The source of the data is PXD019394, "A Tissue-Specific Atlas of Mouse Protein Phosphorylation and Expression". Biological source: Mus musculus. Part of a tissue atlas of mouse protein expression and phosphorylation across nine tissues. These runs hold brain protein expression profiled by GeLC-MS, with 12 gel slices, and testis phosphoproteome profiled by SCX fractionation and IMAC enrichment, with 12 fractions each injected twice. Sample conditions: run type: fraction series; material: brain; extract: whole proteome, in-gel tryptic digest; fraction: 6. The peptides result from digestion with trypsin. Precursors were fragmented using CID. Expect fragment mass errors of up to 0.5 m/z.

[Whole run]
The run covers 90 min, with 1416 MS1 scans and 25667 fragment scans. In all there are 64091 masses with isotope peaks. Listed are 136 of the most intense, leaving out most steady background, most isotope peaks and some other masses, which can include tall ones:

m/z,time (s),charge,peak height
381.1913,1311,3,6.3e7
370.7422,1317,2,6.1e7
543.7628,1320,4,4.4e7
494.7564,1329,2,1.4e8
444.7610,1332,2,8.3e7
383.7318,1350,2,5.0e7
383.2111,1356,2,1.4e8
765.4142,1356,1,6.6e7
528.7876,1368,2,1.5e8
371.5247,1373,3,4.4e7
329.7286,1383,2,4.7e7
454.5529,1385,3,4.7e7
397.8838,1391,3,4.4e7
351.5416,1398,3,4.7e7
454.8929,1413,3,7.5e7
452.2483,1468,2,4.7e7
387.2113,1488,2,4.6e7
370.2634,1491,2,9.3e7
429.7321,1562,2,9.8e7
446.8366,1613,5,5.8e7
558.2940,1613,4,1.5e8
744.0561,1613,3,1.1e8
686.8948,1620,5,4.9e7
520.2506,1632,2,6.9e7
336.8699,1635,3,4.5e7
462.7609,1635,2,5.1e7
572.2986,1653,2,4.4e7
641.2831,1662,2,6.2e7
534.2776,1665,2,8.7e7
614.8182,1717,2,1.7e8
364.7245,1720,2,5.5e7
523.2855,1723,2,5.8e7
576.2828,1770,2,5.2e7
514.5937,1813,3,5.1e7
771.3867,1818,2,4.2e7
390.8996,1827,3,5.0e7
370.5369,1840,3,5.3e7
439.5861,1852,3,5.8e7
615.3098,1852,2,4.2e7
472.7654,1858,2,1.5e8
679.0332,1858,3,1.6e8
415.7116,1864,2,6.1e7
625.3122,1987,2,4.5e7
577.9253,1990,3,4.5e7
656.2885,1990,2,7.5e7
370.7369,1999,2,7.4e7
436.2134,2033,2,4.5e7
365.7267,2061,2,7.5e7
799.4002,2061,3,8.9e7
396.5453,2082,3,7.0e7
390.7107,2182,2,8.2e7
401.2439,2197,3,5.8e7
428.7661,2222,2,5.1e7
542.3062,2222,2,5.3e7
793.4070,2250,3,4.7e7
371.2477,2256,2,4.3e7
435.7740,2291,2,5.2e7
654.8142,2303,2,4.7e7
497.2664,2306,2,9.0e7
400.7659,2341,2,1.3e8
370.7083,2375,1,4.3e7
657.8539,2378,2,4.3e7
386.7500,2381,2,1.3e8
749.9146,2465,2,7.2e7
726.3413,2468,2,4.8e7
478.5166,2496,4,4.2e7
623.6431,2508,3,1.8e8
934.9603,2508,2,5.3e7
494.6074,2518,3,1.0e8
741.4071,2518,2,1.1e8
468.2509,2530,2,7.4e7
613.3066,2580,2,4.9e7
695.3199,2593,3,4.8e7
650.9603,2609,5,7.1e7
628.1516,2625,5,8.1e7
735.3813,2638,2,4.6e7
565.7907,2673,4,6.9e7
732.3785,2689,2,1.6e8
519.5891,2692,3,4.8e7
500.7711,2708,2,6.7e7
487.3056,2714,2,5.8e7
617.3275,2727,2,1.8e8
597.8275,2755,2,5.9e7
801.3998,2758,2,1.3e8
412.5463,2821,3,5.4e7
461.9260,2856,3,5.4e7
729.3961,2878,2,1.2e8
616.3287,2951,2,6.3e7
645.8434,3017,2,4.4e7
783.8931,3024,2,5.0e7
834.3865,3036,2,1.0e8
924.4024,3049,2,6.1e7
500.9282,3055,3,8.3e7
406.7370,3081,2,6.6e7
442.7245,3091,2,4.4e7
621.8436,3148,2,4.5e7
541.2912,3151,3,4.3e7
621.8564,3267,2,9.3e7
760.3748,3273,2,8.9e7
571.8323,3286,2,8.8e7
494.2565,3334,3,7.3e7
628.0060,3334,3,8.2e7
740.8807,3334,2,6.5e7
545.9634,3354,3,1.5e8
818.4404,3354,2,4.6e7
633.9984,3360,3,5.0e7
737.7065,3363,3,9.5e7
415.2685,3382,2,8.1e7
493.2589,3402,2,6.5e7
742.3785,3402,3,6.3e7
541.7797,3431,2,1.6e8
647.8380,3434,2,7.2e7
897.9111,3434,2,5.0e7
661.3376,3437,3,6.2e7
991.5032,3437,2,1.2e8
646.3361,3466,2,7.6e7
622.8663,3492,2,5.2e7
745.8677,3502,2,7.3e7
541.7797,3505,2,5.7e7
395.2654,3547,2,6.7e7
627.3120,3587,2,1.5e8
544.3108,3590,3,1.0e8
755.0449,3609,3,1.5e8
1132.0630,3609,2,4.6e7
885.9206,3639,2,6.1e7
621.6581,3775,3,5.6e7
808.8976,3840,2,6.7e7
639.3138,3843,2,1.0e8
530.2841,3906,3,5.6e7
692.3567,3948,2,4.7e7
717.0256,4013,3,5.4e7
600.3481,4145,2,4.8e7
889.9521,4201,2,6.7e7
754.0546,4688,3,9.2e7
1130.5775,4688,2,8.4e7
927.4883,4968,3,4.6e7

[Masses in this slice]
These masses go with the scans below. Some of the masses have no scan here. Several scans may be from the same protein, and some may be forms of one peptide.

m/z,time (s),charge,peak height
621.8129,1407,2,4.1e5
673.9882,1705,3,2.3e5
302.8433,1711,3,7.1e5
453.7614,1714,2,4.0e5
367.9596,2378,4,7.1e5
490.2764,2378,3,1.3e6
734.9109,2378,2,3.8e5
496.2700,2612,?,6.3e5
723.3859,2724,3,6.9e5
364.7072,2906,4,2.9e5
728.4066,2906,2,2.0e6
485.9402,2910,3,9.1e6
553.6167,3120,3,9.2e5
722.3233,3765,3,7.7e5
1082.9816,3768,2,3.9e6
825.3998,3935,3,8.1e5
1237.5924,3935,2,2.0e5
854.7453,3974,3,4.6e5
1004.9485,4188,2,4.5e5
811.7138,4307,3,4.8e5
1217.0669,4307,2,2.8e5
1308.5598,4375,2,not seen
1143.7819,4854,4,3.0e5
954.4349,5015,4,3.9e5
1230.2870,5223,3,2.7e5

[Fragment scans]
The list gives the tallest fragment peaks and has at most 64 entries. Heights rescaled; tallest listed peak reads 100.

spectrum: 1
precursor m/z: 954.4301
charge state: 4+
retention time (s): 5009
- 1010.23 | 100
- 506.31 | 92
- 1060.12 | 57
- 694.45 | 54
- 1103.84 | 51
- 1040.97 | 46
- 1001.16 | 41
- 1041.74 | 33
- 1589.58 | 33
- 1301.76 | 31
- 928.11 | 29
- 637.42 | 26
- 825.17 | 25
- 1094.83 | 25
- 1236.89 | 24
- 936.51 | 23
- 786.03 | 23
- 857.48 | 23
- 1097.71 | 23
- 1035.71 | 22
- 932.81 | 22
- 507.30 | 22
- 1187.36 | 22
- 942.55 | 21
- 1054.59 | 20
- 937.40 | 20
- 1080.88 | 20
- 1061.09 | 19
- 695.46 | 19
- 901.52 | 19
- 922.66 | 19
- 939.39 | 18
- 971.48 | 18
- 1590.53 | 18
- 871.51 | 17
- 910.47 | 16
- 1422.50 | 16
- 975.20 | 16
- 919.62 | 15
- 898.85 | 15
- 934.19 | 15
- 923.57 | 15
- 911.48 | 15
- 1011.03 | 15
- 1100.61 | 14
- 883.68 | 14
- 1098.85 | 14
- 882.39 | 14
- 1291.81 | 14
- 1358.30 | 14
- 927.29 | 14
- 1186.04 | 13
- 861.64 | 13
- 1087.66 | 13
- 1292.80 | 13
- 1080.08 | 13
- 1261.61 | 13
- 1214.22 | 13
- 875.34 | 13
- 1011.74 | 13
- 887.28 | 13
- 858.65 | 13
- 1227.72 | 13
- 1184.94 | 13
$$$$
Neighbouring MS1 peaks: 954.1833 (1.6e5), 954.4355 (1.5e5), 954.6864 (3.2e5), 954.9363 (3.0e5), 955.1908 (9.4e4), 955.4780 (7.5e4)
What it could be:
1. GSDWLGDQ(+0.98)DAIHYMTEQAPASVVELENYGMPFSR, 40%
2. GSDWLGDQDAIHYMTEQ(+0.98)APASVVELENYGMPFSR, 35%
Protein: Succinate dehydrogenase [ubiquinone] flavoprotein subunit, mitochondrial (Sdha, Q8K2B3), if the peptide is right
Peak labels for the leading candidate:
506.31 y4
507.30 y4 M+1
637.42 y5
694.45 y6
695.46 y6 M+1
857.48 y7
858.65 y7 M+1
934.19 y17++
971.48 y8
975.20 b17++
1010.23 b18++
1094.83 b20++
1100.61 y9
1301.76 b24++
1358.30 b25++
1589.58 b29++

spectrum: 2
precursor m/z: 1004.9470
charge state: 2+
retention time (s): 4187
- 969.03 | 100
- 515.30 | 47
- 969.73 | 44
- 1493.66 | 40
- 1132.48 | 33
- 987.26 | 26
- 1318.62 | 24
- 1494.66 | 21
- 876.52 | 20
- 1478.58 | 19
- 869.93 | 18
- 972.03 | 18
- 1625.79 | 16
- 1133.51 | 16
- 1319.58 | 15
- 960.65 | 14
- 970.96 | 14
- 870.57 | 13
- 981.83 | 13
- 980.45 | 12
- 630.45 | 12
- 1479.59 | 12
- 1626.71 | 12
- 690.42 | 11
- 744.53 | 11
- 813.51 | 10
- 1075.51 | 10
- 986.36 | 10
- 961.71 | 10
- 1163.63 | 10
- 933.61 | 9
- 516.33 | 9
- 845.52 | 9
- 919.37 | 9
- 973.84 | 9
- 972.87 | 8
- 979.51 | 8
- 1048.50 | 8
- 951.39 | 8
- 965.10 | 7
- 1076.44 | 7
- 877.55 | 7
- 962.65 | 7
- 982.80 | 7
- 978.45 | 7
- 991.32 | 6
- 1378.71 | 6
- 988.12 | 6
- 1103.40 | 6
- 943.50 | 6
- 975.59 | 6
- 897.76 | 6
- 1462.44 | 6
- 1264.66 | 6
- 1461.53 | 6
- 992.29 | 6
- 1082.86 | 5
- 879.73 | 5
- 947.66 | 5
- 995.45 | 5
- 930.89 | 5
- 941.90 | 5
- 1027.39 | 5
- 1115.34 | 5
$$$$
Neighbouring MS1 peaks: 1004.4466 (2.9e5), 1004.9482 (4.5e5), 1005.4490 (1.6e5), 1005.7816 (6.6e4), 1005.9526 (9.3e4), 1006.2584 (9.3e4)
What it could be:
1. GLVIFC(+57.02)WGDDTNDPENR selected as M+1, 99%
Protein: Glycerophosphocholine phosphodiesterase GPCPD1 (Gpcpd1, Q8C0L9)
Peak labels:
515.30 y4
516.33 y4 M+1
630.45 y5
690.42 b6
744.53 y6
813.51 y13++
845.52 y7
869.93 y14++
876.52 b7
877.55 b7 M+1
919.37 y15++
933.61 b8
943.50 y8-NH3
960.65 y8
961.71 y8 M+1
995.45 precursor-H2O++
1048.50 b9
1075.51 y9
1076.44 y9 M+1
1132.48 y10
1133.51 y10 M+1
1163.63 b10
1264.66 b11
1318.62 y11
1319.58 y11 M+1
1378.71 b12
1461.53 y12-NH3
1462.44 y12-NH3 M+1
1478.58 y12
1479.59 y12 M+1
1493.66 b13
1494.66 b13 M+1
1625.79 y13
1626.71 y13 M+1

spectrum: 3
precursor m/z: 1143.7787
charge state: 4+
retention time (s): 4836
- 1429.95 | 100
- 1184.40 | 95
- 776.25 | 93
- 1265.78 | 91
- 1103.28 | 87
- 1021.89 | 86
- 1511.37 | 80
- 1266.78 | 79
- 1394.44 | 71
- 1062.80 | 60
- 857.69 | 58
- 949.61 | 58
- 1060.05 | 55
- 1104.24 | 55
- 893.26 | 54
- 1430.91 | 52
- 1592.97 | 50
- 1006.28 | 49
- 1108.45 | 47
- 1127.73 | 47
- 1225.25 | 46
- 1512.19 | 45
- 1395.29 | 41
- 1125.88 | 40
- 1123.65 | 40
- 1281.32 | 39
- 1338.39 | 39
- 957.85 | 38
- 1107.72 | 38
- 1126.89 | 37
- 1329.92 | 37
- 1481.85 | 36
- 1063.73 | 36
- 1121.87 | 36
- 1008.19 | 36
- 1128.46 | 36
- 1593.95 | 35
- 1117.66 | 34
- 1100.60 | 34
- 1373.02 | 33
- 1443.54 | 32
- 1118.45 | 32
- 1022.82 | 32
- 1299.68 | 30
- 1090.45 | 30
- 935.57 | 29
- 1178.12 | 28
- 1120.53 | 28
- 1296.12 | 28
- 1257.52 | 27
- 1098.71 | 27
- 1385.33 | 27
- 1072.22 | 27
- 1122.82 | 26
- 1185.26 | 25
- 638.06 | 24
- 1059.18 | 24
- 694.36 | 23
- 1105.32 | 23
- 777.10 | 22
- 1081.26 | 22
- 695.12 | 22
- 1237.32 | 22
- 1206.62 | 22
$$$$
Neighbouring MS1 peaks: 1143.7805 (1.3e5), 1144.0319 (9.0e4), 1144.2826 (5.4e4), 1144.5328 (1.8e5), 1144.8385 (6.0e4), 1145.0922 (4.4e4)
What it could be:
1. RHPYFYAPELLYYAEQYN(+0.98)EILTQC(+57.02)C(+57.02)AEADKESC(+57.02)LTPK, 20%
2. RHPYFYAPELLYYAEQ(+0.98)YNEILTQC(+57.02)C(+57.02)AEADKESC(+57.02)LTPK, 15%
Protein: Albumin (Alb, P07724), if the peptide is right
Peak labels for the leading candidate:
638.06 b10++
694.36 b11++
857.69 b13++
935.57 b7
1062.80 y18++ or y26+++
1103.28 b17++
1184.40 y20++
1225.25 b19++
1237.32 y31+++
1338.39 b21++
1429.95 y24++

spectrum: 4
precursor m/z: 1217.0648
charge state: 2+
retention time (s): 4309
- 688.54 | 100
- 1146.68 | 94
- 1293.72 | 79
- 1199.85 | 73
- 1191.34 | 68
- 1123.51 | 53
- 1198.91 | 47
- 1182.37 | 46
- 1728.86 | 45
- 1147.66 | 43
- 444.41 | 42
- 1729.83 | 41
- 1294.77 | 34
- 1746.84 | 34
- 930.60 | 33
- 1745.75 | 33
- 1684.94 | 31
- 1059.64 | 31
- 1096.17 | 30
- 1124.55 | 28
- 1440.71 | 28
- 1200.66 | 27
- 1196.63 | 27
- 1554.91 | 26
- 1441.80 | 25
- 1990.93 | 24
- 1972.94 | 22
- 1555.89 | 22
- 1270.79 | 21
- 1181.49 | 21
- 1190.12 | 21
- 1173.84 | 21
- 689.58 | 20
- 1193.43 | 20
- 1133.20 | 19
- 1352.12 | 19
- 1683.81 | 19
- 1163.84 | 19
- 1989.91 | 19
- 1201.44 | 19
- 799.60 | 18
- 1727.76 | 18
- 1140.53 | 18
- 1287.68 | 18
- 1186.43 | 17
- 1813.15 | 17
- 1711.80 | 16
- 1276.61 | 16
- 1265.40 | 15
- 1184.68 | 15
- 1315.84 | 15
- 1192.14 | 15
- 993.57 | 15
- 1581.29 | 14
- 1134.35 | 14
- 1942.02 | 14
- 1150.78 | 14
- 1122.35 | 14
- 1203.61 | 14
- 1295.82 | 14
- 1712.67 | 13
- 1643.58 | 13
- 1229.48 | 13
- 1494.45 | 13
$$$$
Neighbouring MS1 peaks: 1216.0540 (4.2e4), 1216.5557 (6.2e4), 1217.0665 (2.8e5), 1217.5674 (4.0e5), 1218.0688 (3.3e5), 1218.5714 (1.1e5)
What it could be:
1. QSLYEEENFFSENQPFPSLK, 99%
Protein: Glycerophosphocholine phosphodiesterase GPCPD1 (Gpcpd1, Q8C0L9)
Peak labels:
444.41 y4
688.54 y6
689.58 y6 M+1
799.60 y7-NH3
930.60 y8
993.57 b8
1059.64 y9
1123.51 b9-NH3
1124.55 b9-NH3 M+1
1140.53 b9
1146.68 y10
1147.66 y10 M+1
1276.61 y11-NH3
1287.68 b10
1293.72 y11
1294.77 y11 M+1
1440.71 y12
1441.80 y12 M+1
1554.91 y13
1555.89 y13 M+1
1683.81 y14
1727.76 b14-H2O
1745.75 b14
1746.84 b14 M+1
1942.02 y16
1972.94 b16-NH3
1989.91 b16
1990.93 b16 M+1

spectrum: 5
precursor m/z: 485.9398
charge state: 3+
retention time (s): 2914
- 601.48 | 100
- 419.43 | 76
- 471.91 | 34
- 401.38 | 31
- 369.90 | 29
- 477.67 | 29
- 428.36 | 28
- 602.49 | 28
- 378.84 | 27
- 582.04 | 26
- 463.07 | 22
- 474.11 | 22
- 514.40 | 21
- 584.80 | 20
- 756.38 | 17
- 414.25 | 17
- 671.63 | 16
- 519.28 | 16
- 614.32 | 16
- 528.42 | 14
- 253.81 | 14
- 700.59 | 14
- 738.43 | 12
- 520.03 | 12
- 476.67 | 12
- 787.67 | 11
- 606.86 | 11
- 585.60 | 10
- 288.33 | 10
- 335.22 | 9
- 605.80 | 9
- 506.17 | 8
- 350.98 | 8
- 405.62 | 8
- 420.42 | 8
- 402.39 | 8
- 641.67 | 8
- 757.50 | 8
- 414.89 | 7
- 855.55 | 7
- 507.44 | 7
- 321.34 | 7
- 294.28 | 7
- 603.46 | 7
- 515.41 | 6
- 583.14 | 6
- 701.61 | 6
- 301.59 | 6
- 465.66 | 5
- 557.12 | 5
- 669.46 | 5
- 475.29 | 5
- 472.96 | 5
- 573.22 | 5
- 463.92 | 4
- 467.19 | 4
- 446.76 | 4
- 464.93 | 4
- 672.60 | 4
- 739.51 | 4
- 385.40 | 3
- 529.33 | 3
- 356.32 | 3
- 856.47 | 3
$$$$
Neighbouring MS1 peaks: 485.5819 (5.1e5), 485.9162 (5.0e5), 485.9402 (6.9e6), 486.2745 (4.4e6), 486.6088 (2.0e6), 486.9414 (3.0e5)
What it could be:
1. RHPDYSVSLLLR, 99%
Protein: Albumin (Alb, P07724)
Peak labels:
253.81 b4++
288.33 y2
294.28 b2
335.22 b5++
350.98 y6++
369.90 b6-H2O++
378.84 b6++
401.38 y3
402.39 y3 M+1
419.43 b7-H2O++
471.91 b8++
506.17 b4
514.40 y4
515.41 y4 M+1
519.28 b9-H2O++
528.42 b9++
582.04 y10++
584.80 b10++
601.48 y5
602.49 y5 M+1
669.46 b5
700.59 y6
701.61 y6 M+1
738.43 b6-H2O
739.51 b6-H2O M+1
756.38 b6
757.50 b6 M+1
787.67 y7
855.55 b7
856.47 b7 M+1

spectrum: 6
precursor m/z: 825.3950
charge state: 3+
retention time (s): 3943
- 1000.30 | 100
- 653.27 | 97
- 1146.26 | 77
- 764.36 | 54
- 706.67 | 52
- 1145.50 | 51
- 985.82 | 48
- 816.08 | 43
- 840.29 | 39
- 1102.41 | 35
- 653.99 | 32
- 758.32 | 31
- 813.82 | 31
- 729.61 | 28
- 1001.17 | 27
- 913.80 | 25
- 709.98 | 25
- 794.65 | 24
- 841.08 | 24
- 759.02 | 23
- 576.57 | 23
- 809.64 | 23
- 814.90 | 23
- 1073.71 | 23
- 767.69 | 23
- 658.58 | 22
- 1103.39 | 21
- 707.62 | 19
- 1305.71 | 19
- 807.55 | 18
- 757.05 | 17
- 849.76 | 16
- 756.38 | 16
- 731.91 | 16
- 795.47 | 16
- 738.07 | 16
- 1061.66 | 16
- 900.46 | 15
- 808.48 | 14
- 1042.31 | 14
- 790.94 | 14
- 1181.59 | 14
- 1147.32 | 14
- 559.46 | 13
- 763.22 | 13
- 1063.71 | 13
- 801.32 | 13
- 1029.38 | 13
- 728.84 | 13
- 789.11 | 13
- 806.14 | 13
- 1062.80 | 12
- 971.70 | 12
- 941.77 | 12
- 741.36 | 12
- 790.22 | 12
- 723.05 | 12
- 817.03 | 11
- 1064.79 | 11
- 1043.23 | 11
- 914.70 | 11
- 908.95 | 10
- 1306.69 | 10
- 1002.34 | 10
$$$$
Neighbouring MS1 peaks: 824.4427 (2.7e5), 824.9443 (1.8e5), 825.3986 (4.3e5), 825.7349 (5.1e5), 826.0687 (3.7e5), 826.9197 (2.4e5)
What it could be:
1. LASGFGEDADGHC(+57.02)DTIVAVAEVIK, 90%
Protein: Exocyst complex component 3 (Exoc3, Q6KAR6)
Peak labels:
559.46 y5
658.58 y6
756.38 y14++
758.32 b15-H2O++ or y22-H2O+++
764.36 y22+++
813.82 y15++
849.76 y16++
908.95 b18++
941.77 y9
971.70 y18++
1000.30 y19++
1073.71 y20++
1102.41 y21++
1145.50 y22++

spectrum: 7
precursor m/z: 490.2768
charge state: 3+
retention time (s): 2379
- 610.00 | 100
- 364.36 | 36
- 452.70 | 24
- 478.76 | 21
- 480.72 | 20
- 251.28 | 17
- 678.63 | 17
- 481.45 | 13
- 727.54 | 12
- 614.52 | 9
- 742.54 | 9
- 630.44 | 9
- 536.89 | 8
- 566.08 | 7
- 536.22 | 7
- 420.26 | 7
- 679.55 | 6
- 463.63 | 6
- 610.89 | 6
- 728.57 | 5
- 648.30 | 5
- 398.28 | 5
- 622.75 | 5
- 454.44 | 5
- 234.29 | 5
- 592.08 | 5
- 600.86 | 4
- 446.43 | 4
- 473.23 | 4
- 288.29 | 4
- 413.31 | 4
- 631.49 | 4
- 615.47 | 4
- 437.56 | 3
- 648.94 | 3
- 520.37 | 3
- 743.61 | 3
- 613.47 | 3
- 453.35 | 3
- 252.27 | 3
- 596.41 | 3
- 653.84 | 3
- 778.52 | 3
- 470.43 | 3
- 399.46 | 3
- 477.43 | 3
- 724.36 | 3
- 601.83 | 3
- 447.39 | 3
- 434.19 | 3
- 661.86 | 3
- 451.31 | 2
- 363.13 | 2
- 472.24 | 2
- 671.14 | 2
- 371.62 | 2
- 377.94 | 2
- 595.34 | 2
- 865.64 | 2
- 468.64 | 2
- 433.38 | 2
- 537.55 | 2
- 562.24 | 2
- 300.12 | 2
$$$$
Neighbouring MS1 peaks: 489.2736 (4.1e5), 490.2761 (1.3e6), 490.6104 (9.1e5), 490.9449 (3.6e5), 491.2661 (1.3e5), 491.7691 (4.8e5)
What it could be:
1. LHFSEKPPVSISK, 99%
Protein: Glycerophosphocholine phosphodiesterase GPCPD1 (Gpcpd1, Q8C0L9)
Peak labels:
234.29 y2
251.28 b2
364.36 y7++
398.28 b3
452.70 y12+++
596.41 b5-H2O
610.00 y11++
614.52 b5
615.47 b5 M+1
630.44 y6
631.49 y6 M+1
678.63 y12++
727.54 y7
728.57 y7 M+1
742.54 b6
743.61 b6 M+1

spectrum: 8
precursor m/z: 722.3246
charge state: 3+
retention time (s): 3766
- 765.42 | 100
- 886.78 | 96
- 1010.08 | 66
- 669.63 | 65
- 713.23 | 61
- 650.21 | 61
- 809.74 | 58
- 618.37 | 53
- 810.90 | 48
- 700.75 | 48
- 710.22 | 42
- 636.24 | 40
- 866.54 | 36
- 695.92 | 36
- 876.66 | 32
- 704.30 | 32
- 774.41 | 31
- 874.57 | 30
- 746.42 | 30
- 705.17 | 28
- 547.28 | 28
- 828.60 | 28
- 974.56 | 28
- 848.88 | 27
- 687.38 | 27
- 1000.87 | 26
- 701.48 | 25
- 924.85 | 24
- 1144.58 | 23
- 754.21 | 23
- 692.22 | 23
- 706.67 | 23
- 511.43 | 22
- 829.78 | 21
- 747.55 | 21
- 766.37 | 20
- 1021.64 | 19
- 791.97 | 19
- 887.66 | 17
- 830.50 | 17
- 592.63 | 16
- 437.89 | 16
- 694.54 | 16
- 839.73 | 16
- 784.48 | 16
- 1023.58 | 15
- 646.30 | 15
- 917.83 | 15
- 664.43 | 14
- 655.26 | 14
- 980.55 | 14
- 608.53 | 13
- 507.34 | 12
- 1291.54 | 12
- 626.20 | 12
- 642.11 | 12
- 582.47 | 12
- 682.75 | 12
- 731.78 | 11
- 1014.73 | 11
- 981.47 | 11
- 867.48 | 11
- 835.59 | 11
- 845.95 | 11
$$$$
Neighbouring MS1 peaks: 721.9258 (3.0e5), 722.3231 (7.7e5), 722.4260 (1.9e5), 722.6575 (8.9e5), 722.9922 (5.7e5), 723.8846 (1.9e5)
What it could be:
1. YDDIEETN(+0.98)YFQQASELAK, 95%
Protein: NADH-ubiquinone oxidoreductase 75 kDa subunit, mitochondrial (Ndufs1, Q91VD9)
Peak labels:
437.89 y8++
507.34 b4
511.43 y9++
547.28 y5
618.37 y6
636.24 b5
646.30 b10++
650.21 y11++
700.75 y12++
710.22 b11++
746.42 y7
765.42 y13++ or b6
774.41 b12++
809.74 b13++
866.54 b7
867.48 b7 M+1
874.57 y8
886.78 y15++
917.83 b15++
974.56 b16++
1010.08 b17++
1021.64 y9
1144.58 b9
1291.54 b10

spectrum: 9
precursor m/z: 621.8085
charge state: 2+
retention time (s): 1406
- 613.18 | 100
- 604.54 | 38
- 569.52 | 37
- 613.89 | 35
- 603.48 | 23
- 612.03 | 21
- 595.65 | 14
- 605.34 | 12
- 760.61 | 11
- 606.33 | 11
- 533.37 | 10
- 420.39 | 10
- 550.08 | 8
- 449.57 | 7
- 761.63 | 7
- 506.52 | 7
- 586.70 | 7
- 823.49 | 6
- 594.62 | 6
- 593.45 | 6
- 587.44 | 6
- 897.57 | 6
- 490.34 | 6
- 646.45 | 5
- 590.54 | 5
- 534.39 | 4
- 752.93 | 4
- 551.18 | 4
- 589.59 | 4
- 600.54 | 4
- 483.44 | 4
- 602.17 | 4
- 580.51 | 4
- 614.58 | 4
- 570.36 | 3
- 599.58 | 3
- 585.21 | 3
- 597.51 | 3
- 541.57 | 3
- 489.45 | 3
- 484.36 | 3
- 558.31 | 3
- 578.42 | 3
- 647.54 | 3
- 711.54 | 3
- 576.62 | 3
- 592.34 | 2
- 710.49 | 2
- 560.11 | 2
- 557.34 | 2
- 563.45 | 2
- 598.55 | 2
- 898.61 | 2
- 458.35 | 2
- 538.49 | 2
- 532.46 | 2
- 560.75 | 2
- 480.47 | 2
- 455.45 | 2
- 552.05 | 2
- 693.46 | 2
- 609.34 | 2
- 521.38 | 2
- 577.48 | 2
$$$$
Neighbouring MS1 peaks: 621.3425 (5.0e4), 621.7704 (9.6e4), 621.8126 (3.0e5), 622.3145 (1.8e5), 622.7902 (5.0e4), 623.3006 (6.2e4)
What it could be:
1. GSSNHNLLSASR, 90%
Protein: Conserved oligomeric Golgi complex subunit 7 (Cog7, Q3UM29)
Peak labels:
420.39 y4
533.37 y5
534.39 y5 M+1
550.08 y10++
613.18 precursor-H2O++
646.45 y6
710.49 b7
760.61 y7
761.63 y7 M+1
823.49 b8
897.57 y8
898.61 y8 M+1

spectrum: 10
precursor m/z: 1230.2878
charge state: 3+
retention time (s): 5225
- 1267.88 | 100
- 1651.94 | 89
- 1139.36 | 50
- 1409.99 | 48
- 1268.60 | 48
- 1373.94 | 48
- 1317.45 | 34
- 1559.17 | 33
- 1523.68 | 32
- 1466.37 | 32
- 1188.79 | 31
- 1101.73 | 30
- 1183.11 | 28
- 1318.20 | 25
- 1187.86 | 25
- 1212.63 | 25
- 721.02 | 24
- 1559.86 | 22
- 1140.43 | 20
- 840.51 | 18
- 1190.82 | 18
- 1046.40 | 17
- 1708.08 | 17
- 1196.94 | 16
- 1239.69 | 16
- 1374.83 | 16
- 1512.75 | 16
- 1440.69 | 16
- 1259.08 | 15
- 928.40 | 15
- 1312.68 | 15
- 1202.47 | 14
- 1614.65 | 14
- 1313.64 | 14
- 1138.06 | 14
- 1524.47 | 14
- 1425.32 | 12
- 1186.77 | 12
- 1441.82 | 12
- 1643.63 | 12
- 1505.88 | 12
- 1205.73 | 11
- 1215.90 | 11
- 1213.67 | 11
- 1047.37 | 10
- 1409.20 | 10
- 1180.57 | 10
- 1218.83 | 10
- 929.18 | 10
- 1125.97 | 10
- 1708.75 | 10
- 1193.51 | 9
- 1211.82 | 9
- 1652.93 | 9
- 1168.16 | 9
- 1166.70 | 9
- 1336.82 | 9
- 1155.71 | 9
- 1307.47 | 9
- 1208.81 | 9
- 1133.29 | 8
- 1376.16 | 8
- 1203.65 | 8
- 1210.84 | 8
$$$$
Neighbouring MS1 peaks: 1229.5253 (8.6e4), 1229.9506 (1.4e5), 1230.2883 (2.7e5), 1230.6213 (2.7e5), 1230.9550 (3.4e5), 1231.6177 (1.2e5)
What it could be: not identified

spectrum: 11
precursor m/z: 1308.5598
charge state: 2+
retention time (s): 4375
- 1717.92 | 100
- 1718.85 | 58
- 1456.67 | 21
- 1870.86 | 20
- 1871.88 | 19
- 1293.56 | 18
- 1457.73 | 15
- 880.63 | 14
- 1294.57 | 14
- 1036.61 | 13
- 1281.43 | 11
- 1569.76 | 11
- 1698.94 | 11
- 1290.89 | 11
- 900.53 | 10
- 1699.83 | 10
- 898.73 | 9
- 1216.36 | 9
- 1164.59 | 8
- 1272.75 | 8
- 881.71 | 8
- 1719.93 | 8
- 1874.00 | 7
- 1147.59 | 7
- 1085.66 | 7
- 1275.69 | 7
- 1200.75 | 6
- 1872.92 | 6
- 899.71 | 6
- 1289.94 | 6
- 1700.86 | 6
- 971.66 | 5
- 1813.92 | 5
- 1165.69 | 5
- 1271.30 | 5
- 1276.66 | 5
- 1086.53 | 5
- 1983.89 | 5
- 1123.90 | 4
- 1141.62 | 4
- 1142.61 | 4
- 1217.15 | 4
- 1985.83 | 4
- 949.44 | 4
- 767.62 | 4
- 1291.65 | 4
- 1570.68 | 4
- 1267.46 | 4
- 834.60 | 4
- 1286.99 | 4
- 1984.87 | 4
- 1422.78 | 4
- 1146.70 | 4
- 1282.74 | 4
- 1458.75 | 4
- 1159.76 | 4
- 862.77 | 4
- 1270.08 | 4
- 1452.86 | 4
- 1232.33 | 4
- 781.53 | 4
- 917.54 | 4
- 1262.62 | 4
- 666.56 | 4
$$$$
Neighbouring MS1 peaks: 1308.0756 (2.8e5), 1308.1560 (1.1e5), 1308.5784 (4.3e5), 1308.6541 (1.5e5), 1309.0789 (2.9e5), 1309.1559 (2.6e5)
What it could be:
1. SPWNFLGDELYEQSDEEQDSVK selected as M+1, 35%
2. SPWN(+0.98)FLGDELYEQSDEEQDSVK, 25%
3. SPWNFLGDELYEQ(+0.98)SDEEQDSVK, 20%
Protein: Putative lipid scramblase CLPTM1 (Clptm1, Q8VBZ3), if the peptide is right
Peak labels for the leading candidate:
834.60 y7
898.73 y15-H2O++
900.53 b8-NH3
917.54 b8
949.44 y8
1036.61 y9
1141.62 b10-H2O
1147.59 y10-NH3
1159.76 b10
1164.59 y10
1165.69 y10 M+1
1216.36 y20++
1275.69 y11-H2O
1293.56 y11
1294.57 y11 M+1
1456.67 y12
1457.73 y12 M+1
1569.76 y13
1570.68 y13 M+1
1698.94 y14
1699.83 y14 M+1
1813.92 y15
1870.86 y16
1871.88 y16 M+1
1983.89 y17
1984.87 y17 M+1

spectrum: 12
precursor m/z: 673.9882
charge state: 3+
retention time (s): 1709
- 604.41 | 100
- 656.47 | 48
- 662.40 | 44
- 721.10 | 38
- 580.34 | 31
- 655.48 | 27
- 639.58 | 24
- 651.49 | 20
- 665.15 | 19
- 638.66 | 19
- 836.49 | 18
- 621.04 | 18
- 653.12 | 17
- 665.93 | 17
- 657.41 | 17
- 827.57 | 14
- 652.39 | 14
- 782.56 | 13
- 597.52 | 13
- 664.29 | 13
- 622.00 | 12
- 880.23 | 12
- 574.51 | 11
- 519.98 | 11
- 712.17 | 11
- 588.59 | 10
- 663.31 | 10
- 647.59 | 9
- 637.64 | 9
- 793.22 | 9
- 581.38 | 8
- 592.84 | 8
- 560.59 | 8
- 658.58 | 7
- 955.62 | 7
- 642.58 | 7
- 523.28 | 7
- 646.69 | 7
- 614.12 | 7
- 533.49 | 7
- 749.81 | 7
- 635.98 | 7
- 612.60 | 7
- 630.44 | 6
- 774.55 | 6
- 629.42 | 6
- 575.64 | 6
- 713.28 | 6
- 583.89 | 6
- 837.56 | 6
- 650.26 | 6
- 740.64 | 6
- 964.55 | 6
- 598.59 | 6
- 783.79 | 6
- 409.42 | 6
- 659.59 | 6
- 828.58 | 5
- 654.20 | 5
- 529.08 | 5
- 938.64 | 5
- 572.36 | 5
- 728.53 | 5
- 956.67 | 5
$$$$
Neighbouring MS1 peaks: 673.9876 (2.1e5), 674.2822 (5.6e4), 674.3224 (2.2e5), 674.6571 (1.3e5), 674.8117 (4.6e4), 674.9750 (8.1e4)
What it could be:
1. DGNKVDVVGATQGQAGSC(+71.04)SR, 70%
Protein: Eukaryotic translation initiation factor 4B (Eif4b, Q8BGD9), if the peptide is right
Peak labels:
519.98 b11-H2O++
523.28 y4
533.49 y10++
580.34 y5
581.38 y5 M+1
597.52 y12++
629.42 b6
651.49 y6
712.17 b15-H2O++
721.10 b15++
728.53 b7
793.22 b17++
827.57 b8
828.58 b8 M+1
836.49 y8
837.56 y8 M+1
880.23 b18++
955.62 b10
956.67 b10 M+1
964.55 y9

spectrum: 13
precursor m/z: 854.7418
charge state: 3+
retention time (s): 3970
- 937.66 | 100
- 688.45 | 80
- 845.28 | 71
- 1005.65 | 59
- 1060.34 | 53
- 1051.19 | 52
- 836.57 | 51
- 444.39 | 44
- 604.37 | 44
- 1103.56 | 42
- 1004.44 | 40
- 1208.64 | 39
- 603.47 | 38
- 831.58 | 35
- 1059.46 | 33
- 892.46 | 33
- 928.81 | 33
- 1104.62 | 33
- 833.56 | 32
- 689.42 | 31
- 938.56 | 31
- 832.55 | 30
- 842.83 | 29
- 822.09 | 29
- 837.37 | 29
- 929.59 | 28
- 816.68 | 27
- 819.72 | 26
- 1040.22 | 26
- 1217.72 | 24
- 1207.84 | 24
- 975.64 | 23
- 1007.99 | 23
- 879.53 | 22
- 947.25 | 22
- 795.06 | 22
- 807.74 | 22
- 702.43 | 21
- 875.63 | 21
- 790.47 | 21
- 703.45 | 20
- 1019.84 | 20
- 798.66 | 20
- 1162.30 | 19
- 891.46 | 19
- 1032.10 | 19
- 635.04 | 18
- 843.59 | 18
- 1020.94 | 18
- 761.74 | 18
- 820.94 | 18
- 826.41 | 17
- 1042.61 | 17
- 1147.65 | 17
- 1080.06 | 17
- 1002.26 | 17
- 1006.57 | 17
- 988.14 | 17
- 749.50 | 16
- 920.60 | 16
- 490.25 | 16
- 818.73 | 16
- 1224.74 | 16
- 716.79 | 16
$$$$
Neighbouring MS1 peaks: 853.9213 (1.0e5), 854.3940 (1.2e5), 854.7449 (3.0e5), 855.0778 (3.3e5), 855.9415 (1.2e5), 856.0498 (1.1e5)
What it could be:
1. KQSLYEEENFFSEN(+0.98)QPFPSLK, 60%
2. KQSLYEEEN(+0.98)FFSENQPFPSLK, 15%
3. KQSLYEEENFFSENQ(+0.98)PFPSLK, 10%
4. KQ(+0.98)SLYEEENFFSENQPFPSLK, 5%
Protein: Glycerophosphocholine phosphodiesterase GPCPD1 (Gpcpd1, Q8C0L9)
Peak labels for the leading candidate:
444.39 y4
635.04 b10++
688.45 y6
689.42 y6 M+1
749.50 b6
816.68 b13++ or y7
842.83 y14++
1042.61 y9-H2O
1060.34 b17++ or y9
1103.56 b9-H2O
1104.62 b9-H2O M+1
1147.65 y10
1208.64 b20++
1217.72 y20++

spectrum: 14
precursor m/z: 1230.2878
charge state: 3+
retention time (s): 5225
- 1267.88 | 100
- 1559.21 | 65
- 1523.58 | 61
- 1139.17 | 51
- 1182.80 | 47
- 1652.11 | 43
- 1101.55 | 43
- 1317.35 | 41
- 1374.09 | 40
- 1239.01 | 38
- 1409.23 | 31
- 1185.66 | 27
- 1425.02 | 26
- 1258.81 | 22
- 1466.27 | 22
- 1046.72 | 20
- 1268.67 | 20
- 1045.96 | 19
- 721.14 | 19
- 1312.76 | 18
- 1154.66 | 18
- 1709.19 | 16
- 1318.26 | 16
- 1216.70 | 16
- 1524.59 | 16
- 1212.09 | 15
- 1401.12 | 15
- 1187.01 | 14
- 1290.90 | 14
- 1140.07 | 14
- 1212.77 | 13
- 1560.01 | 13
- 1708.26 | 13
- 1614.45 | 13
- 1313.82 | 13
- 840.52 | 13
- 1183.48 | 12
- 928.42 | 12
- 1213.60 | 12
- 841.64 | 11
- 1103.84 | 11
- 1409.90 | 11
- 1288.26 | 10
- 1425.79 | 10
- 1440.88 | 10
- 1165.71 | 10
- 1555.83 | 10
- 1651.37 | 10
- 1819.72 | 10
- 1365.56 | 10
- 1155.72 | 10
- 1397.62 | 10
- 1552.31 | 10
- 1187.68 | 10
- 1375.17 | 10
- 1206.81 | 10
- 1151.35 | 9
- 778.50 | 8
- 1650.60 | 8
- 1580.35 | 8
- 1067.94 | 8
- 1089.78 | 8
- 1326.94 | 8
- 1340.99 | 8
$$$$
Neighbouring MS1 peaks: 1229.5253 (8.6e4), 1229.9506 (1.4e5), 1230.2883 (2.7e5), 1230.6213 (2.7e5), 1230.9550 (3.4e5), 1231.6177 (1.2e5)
What it could be:
1. SWLGQADLALVGLSADHVWLDKPLFDQAESSYR selected as M+1, 90%
2. SWLGQ(+0.98)ADLALVGLSADHVWLDKPLFDQAESSYR, 5%
Protein: Isoform 3 of Elongation factor 1-delta (Eef1d, P57776-3) (or a close relative)
Peak labels for the leading candidate:
721.14 y12++
778.50 y13++
840.52 y7
1045.96 y17++
1101.55 y30+++
1103.84 y18++
1139.17 y19++ or y31+++
1154.66 b11
1155.72 b11 M+1
1182.80 y20++
1239.01 y21++
1267.88 y22++
1312.76 y11
1313.82 y11 M+1
1317.35 y23++
1374.09 y24++
1409.23 y25++
1425.02 b26++
1440.88 y12
1523.58 y27++
1555.83 y13
1559.21 y28++
1651.37 y30++
1708.26 y31++

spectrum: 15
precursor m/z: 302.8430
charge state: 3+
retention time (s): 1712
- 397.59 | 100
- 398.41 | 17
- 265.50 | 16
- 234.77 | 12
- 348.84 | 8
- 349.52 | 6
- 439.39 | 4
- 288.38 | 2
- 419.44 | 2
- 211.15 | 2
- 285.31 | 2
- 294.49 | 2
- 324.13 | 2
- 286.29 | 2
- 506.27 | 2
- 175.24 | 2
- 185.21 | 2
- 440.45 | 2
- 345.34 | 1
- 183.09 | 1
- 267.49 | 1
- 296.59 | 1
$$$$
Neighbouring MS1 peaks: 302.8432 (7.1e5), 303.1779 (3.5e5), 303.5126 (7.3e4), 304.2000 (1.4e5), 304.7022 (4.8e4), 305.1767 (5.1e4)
What it could be:
1. IPLDVGHR, 99%
Protein: Glycerophosphocholine phosphodiesterase GPCPD1 (Gpcpd1, Q8C0L9)
Peak labels:
211.15 b2
234.77 y4++
265.50 y7+++
324.13 b3
348.84 y6++
397.59 y7++
439.39 b4

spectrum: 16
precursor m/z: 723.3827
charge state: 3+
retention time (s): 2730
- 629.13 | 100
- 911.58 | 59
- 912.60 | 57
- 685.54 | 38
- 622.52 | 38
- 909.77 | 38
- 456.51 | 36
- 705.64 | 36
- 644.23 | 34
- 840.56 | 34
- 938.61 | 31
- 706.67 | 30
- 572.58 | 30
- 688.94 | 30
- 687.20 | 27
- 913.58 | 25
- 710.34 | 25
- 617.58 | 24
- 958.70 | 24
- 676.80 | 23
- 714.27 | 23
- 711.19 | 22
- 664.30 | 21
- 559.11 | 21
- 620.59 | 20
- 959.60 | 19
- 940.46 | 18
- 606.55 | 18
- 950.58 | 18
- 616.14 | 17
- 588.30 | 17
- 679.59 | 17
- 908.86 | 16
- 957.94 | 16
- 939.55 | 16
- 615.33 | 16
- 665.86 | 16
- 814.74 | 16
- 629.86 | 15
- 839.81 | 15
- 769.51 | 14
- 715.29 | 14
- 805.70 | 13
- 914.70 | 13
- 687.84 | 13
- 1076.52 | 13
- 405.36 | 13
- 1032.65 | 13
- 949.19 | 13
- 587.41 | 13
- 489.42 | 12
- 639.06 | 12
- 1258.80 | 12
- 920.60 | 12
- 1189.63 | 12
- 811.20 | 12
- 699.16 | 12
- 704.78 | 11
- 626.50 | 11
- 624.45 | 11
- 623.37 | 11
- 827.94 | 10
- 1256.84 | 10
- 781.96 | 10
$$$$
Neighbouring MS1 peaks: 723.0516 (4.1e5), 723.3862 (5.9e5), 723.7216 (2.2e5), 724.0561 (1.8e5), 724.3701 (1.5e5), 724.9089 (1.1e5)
What it could be:
1. DHVYLQLHHLPPEQLATR selected as M+1, 35%
2. DHVYLQ(+0.98)LHHLPPEQLATR, 15%
Protein: Succinate dehydrogenase [ubiquinone] flavoprotein subunit, mitochondrial (Sdha, Q8K2B3), if the peptide is right
Peak labels for the leading candidate:
456.51 y8++
572.58 b9++ or y10-H2O++
588.30 y5
629.13 b10++
908.86 y15++
911.58 y8
957.94 y16++
1256.84 b10

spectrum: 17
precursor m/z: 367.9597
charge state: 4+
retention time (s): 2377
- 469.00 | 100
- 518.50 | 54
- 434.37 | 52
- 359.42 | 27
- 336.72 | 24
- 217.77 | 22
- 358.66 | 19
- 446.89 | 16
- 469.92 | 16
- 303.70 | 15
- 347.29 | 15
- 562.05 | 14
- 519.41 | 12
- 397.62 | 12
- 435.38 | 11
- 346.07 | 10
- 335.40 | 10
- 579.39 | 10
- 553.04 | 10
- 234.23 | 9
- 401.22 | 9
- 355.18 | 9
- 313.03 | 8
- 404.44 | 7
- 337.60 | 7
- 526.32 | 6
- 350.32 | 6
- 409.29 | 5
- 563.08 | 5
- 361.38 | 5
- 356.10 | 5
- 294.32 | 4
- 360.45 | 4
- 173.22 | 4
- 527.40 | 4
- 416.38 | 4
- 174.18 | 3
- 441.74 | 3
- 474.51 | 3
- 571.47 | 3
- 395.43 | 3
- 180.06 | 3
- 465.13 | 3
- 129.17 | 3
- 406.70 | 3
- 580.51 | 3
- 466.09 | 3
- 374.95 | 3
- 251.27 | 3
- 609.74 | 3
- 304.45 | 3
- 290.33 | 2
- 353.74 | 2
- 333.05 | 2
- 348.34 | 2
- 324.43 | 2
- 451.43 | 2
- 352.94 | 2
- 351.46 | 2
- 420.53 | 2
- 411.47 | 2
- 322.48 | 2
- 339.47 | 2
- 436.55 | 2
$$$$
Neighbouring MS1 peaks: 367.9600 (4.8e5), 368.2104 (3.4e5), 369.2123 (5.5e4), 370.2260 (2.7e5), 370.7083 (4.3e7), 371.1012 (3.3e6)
What it could be:
1. LHFSEKPPVSISK, 90%
Protein: Glycerophosphocholine phosphodiesterase GPCPD1 (Gpcpd1, Q8C0L9)
Peak labels:
217.77 y4++
234.23 y2
251.27 b2
313.03 b8+++
346.07 b9+++
347.29 y3
434.37 y4
435.38 y4 M+1
469.00 b8++
518.50 b9++
553.04 b10-H2O++
562.05 b10++

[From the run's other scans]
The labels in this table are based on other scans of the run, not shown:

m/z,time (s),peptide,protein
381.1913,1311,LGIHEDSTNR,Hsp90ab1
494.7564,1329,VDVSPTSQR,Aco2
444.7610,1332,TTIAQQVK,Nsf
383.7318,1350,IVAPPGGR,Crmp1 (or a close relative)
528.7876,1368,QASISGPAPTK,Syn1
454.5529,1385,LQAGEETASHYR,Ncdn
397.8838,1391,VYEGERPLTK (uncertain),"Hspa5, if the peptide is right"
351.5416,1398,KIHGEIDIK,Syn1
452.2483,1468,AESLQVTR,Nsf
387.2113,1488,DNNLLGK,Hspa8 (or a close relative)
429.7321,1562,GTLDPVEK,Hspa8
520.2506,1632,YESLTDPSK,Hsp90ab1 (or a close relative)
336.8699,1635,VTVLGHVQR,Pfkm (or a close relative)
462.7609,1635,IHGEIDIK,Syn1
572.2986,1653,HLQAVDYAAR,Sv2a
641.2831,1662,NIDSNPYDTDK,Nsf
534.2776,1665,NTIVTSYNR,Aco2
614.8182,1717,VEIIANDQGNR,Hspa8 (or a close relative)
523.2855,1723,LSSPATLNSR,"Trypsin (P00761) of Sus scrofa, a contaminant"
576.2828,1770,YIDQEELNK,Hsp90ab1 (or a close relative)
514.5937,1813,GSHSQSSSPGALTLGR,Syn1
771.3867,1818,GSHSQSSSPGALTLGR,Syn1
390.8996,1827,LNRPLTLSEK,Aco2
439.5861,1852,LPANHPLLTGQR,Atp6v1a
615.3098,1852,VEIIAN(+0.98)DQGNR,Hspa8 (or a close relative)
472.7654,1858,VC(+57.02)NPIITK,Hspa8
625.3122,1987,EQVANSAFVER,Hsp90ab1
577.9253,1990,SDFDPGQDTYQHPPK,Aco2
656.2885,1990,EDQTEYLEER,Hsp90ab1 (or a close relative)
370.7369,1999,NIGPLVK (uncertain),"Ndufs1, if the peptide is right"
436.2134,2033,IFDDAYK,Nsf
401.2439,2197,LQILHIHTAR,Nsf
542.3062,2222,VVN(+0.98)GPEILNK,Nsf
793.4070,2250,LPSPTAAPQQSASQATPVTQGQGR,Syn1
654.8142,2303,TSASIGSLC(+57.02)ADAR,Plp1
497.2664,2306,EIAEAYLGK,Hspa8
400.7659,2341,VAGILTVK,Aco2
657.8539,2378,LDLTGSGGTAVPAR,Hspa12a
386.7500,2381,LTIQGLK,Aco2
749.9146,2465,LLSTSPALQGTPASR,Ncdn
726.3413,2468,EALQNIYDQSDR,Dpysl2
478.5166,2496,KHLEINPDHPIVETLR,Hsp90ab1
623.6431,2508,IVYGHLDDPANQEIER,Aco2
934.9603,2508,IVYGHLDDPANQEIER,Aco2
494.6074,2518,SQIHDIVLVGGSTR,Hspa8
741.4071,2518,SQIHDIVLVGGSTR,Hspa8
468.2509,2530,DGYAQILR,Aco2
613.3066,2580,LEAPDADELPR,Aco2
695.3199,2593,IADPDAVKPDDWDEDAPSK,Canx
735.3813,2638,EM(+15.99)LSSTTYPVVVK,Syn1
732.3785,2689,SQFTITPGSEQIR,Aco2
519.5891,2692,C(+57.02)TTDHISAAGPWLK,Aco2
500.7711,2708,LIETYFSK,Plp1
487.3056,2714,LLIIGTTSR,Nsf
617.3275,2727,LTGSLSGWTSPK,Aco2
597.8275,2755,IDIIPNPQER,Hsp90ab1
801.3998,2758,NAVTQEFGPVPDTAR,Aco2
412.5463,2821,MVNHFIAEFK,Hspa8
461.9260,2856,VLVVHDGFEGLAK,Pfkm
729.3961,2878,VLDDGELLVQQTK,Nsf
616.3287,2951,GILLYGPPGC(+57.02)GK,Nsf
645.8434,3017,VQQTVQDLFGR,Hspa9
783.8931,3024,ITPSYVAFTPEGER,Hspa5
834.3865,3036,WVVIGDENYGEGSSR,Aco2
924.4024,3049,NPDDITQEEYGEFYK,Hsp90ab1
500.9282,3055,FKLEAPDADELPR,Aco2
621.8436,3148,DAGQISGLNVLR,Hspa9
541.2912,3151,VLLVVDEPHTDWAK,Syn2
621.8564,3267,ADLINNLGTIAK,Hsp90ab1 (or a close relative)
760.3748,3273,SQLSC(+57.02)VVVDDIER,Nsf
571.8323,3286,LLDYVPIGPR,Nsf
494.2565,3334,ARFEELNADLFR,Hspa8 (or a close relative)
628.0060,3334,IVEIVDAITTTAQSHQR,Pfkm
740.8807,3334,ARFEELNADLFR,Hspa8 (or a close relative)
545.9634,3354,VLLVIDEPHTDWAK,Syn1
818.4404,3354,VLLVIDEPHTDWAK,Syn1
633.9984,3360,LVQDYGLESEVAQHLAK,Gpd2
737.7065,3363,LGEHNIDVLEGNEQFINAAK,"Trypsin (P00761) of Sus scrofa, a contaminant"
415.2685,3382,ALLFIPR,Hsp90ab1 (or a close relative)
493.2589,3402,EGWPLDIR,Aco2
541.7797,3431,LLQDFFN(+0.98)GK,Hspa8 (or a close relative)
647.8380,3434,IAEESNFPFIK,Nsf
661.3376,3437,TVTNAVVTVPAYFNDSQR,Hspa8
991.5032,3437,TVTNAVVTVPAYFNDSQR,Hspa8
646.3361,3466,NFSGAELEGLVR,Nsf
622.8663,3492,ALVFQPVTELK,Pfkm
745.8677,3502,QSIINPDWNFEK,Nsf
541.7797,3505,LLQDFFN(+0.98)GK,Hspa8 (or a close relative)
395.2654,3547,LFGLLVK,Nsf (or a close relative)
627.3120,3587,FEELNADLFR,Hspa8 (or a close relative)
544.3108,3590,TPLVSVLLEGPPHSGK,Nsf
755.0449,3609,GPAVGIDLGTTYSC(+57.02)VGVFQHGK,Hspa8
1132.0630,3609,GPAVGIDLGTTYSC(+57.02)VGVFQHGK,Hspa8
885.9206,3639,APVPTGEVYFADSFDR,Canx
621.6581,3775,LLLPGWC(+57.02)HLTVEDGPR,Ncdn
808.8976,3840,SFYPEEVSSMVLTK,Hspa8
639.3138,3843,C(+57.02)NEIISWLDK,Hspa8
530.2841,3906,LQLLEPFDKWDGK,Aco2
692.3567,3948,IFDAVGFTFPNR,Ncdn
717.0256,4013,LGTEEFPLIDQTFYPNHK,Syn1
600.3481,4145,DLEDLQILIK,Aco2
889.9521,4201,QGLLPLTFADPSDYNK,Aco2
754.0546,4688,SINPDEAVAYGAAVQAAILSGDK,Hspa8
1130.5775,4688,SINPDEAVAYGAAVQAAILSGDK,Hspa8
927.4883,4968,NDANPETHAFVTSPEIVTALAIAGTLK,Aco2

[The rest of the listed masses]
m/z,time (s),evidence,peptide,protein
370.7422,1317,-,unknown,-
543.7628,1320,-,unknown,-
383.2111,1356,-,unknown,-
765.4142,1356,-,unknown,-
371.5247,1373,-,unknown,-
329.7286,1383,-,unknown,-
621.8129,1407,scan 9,GSSNHNLLSASR,Cog7
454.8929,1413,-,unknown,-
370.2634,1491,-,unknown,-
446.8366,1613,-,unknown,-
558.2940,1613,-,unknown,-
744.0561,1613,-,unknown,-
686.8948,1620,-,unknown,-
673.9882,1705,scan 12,DGNKVDVVGATQGQAGSC(+71.04)SR (uncertain),"Eif4b, if the peptide is right"
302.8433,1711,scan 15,IPLDVGHR,Gpcpd1
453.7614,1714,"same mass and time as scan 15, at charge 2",IPLDVGHR,Gpcpd1
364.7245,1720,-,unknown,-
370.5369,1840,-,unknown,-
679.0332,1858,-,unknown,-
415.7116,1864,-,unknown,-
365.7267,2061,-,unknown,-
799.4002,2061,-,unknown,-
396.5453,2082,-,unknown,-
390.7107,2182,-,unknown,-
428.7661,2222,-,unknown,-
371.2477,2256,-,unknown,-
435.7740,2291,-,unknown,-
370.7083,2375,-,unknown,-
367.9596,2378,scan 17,LHFSEKPPVSISK,Gpcpd1
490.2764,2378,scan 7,LHFSEKPPVSISK,Gpcpd1
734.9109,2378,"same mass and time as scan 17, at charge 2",LHFSEKPPVSISK,Gpcpd1
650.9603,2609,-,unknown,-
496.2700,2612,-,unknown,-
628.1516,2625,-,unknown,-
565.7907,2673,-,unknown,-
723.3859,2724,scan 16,DHVYLQLHHLPPEQLATR selected as M+1 (only a guess),"Sdha, if the peptide is right"
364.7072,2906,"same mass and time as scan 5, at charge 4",RHPDYSVSLLLR,Alb
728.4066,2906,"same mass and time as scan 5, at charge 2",RHPDYSVSLLLR,Alb
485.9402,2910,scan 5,RHPDYSVSLLLR,Alb
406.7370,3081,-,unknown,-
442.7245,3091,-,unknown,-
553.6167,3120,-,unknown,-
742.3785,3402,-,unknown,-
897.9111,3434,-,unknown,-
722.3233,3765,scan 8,YDDIEETN(+0.98)YFQQASELAK,Ndufs1
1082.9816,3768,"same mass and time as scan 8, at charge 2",YDDIEETN(+0.98)YFQQASELAK,Ndufs1
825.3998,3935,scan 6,LASGFGEDADGHC(+57.02)DTIVAVAEVIK,Exoc3
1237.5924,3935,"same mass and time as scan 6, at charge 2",LASGFGEDADGHC(+57.02)DTIVAVAEVIK,Exoc3
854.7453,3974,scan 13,KQSLYEEENFFSEN(+0.98)QPFPSLK (site uncertain),Gpcpd1
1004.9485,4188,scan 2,GLVIFC(+57.02)WGDDTNDPENR selected as M+1,Gpcpd1
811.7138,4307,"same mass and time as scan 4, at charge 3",QSLYEEENFFSENQPFPSLK,Gpcpd1
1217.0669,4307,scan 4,QSLYEEENFFSENQPFPSLK,Gpcpd1
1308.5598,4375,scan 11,SPWNFLGDELYEQSDEEQDSVK selected as M+1 (only a guess),"Clptm1, if the peptide is right"
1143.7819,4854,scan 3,RHPYFYAPELLYYAEQYN(+0.98)EILTQC(+57.02)C(+57.02)AEADKESC(+57.02)LTPK (only a guess),"Alb, if the peptide is right"
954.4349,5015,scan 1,GSDWLGDQ(+0.98)DAIHYMTEQAPASVVELENYGMPFSR (only a guess),"Sdha, if the peptide is right"
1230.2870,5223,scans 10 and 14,SWLGQADLALVGLSADHVWLDKPLFDQAESSYR selected as M+1,Eef1d (or a close relative)

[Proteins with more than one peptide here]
- Scans 2, 4, 7, 13, 15 and 17: 5 peptides of Glycerophosphocholine phosphodiesterase GPCPD1 (Gpcpd1, Q8C0L9). These scans cover residues 137-149, 320-327, 425-445 and 582-598 of its 675 residues.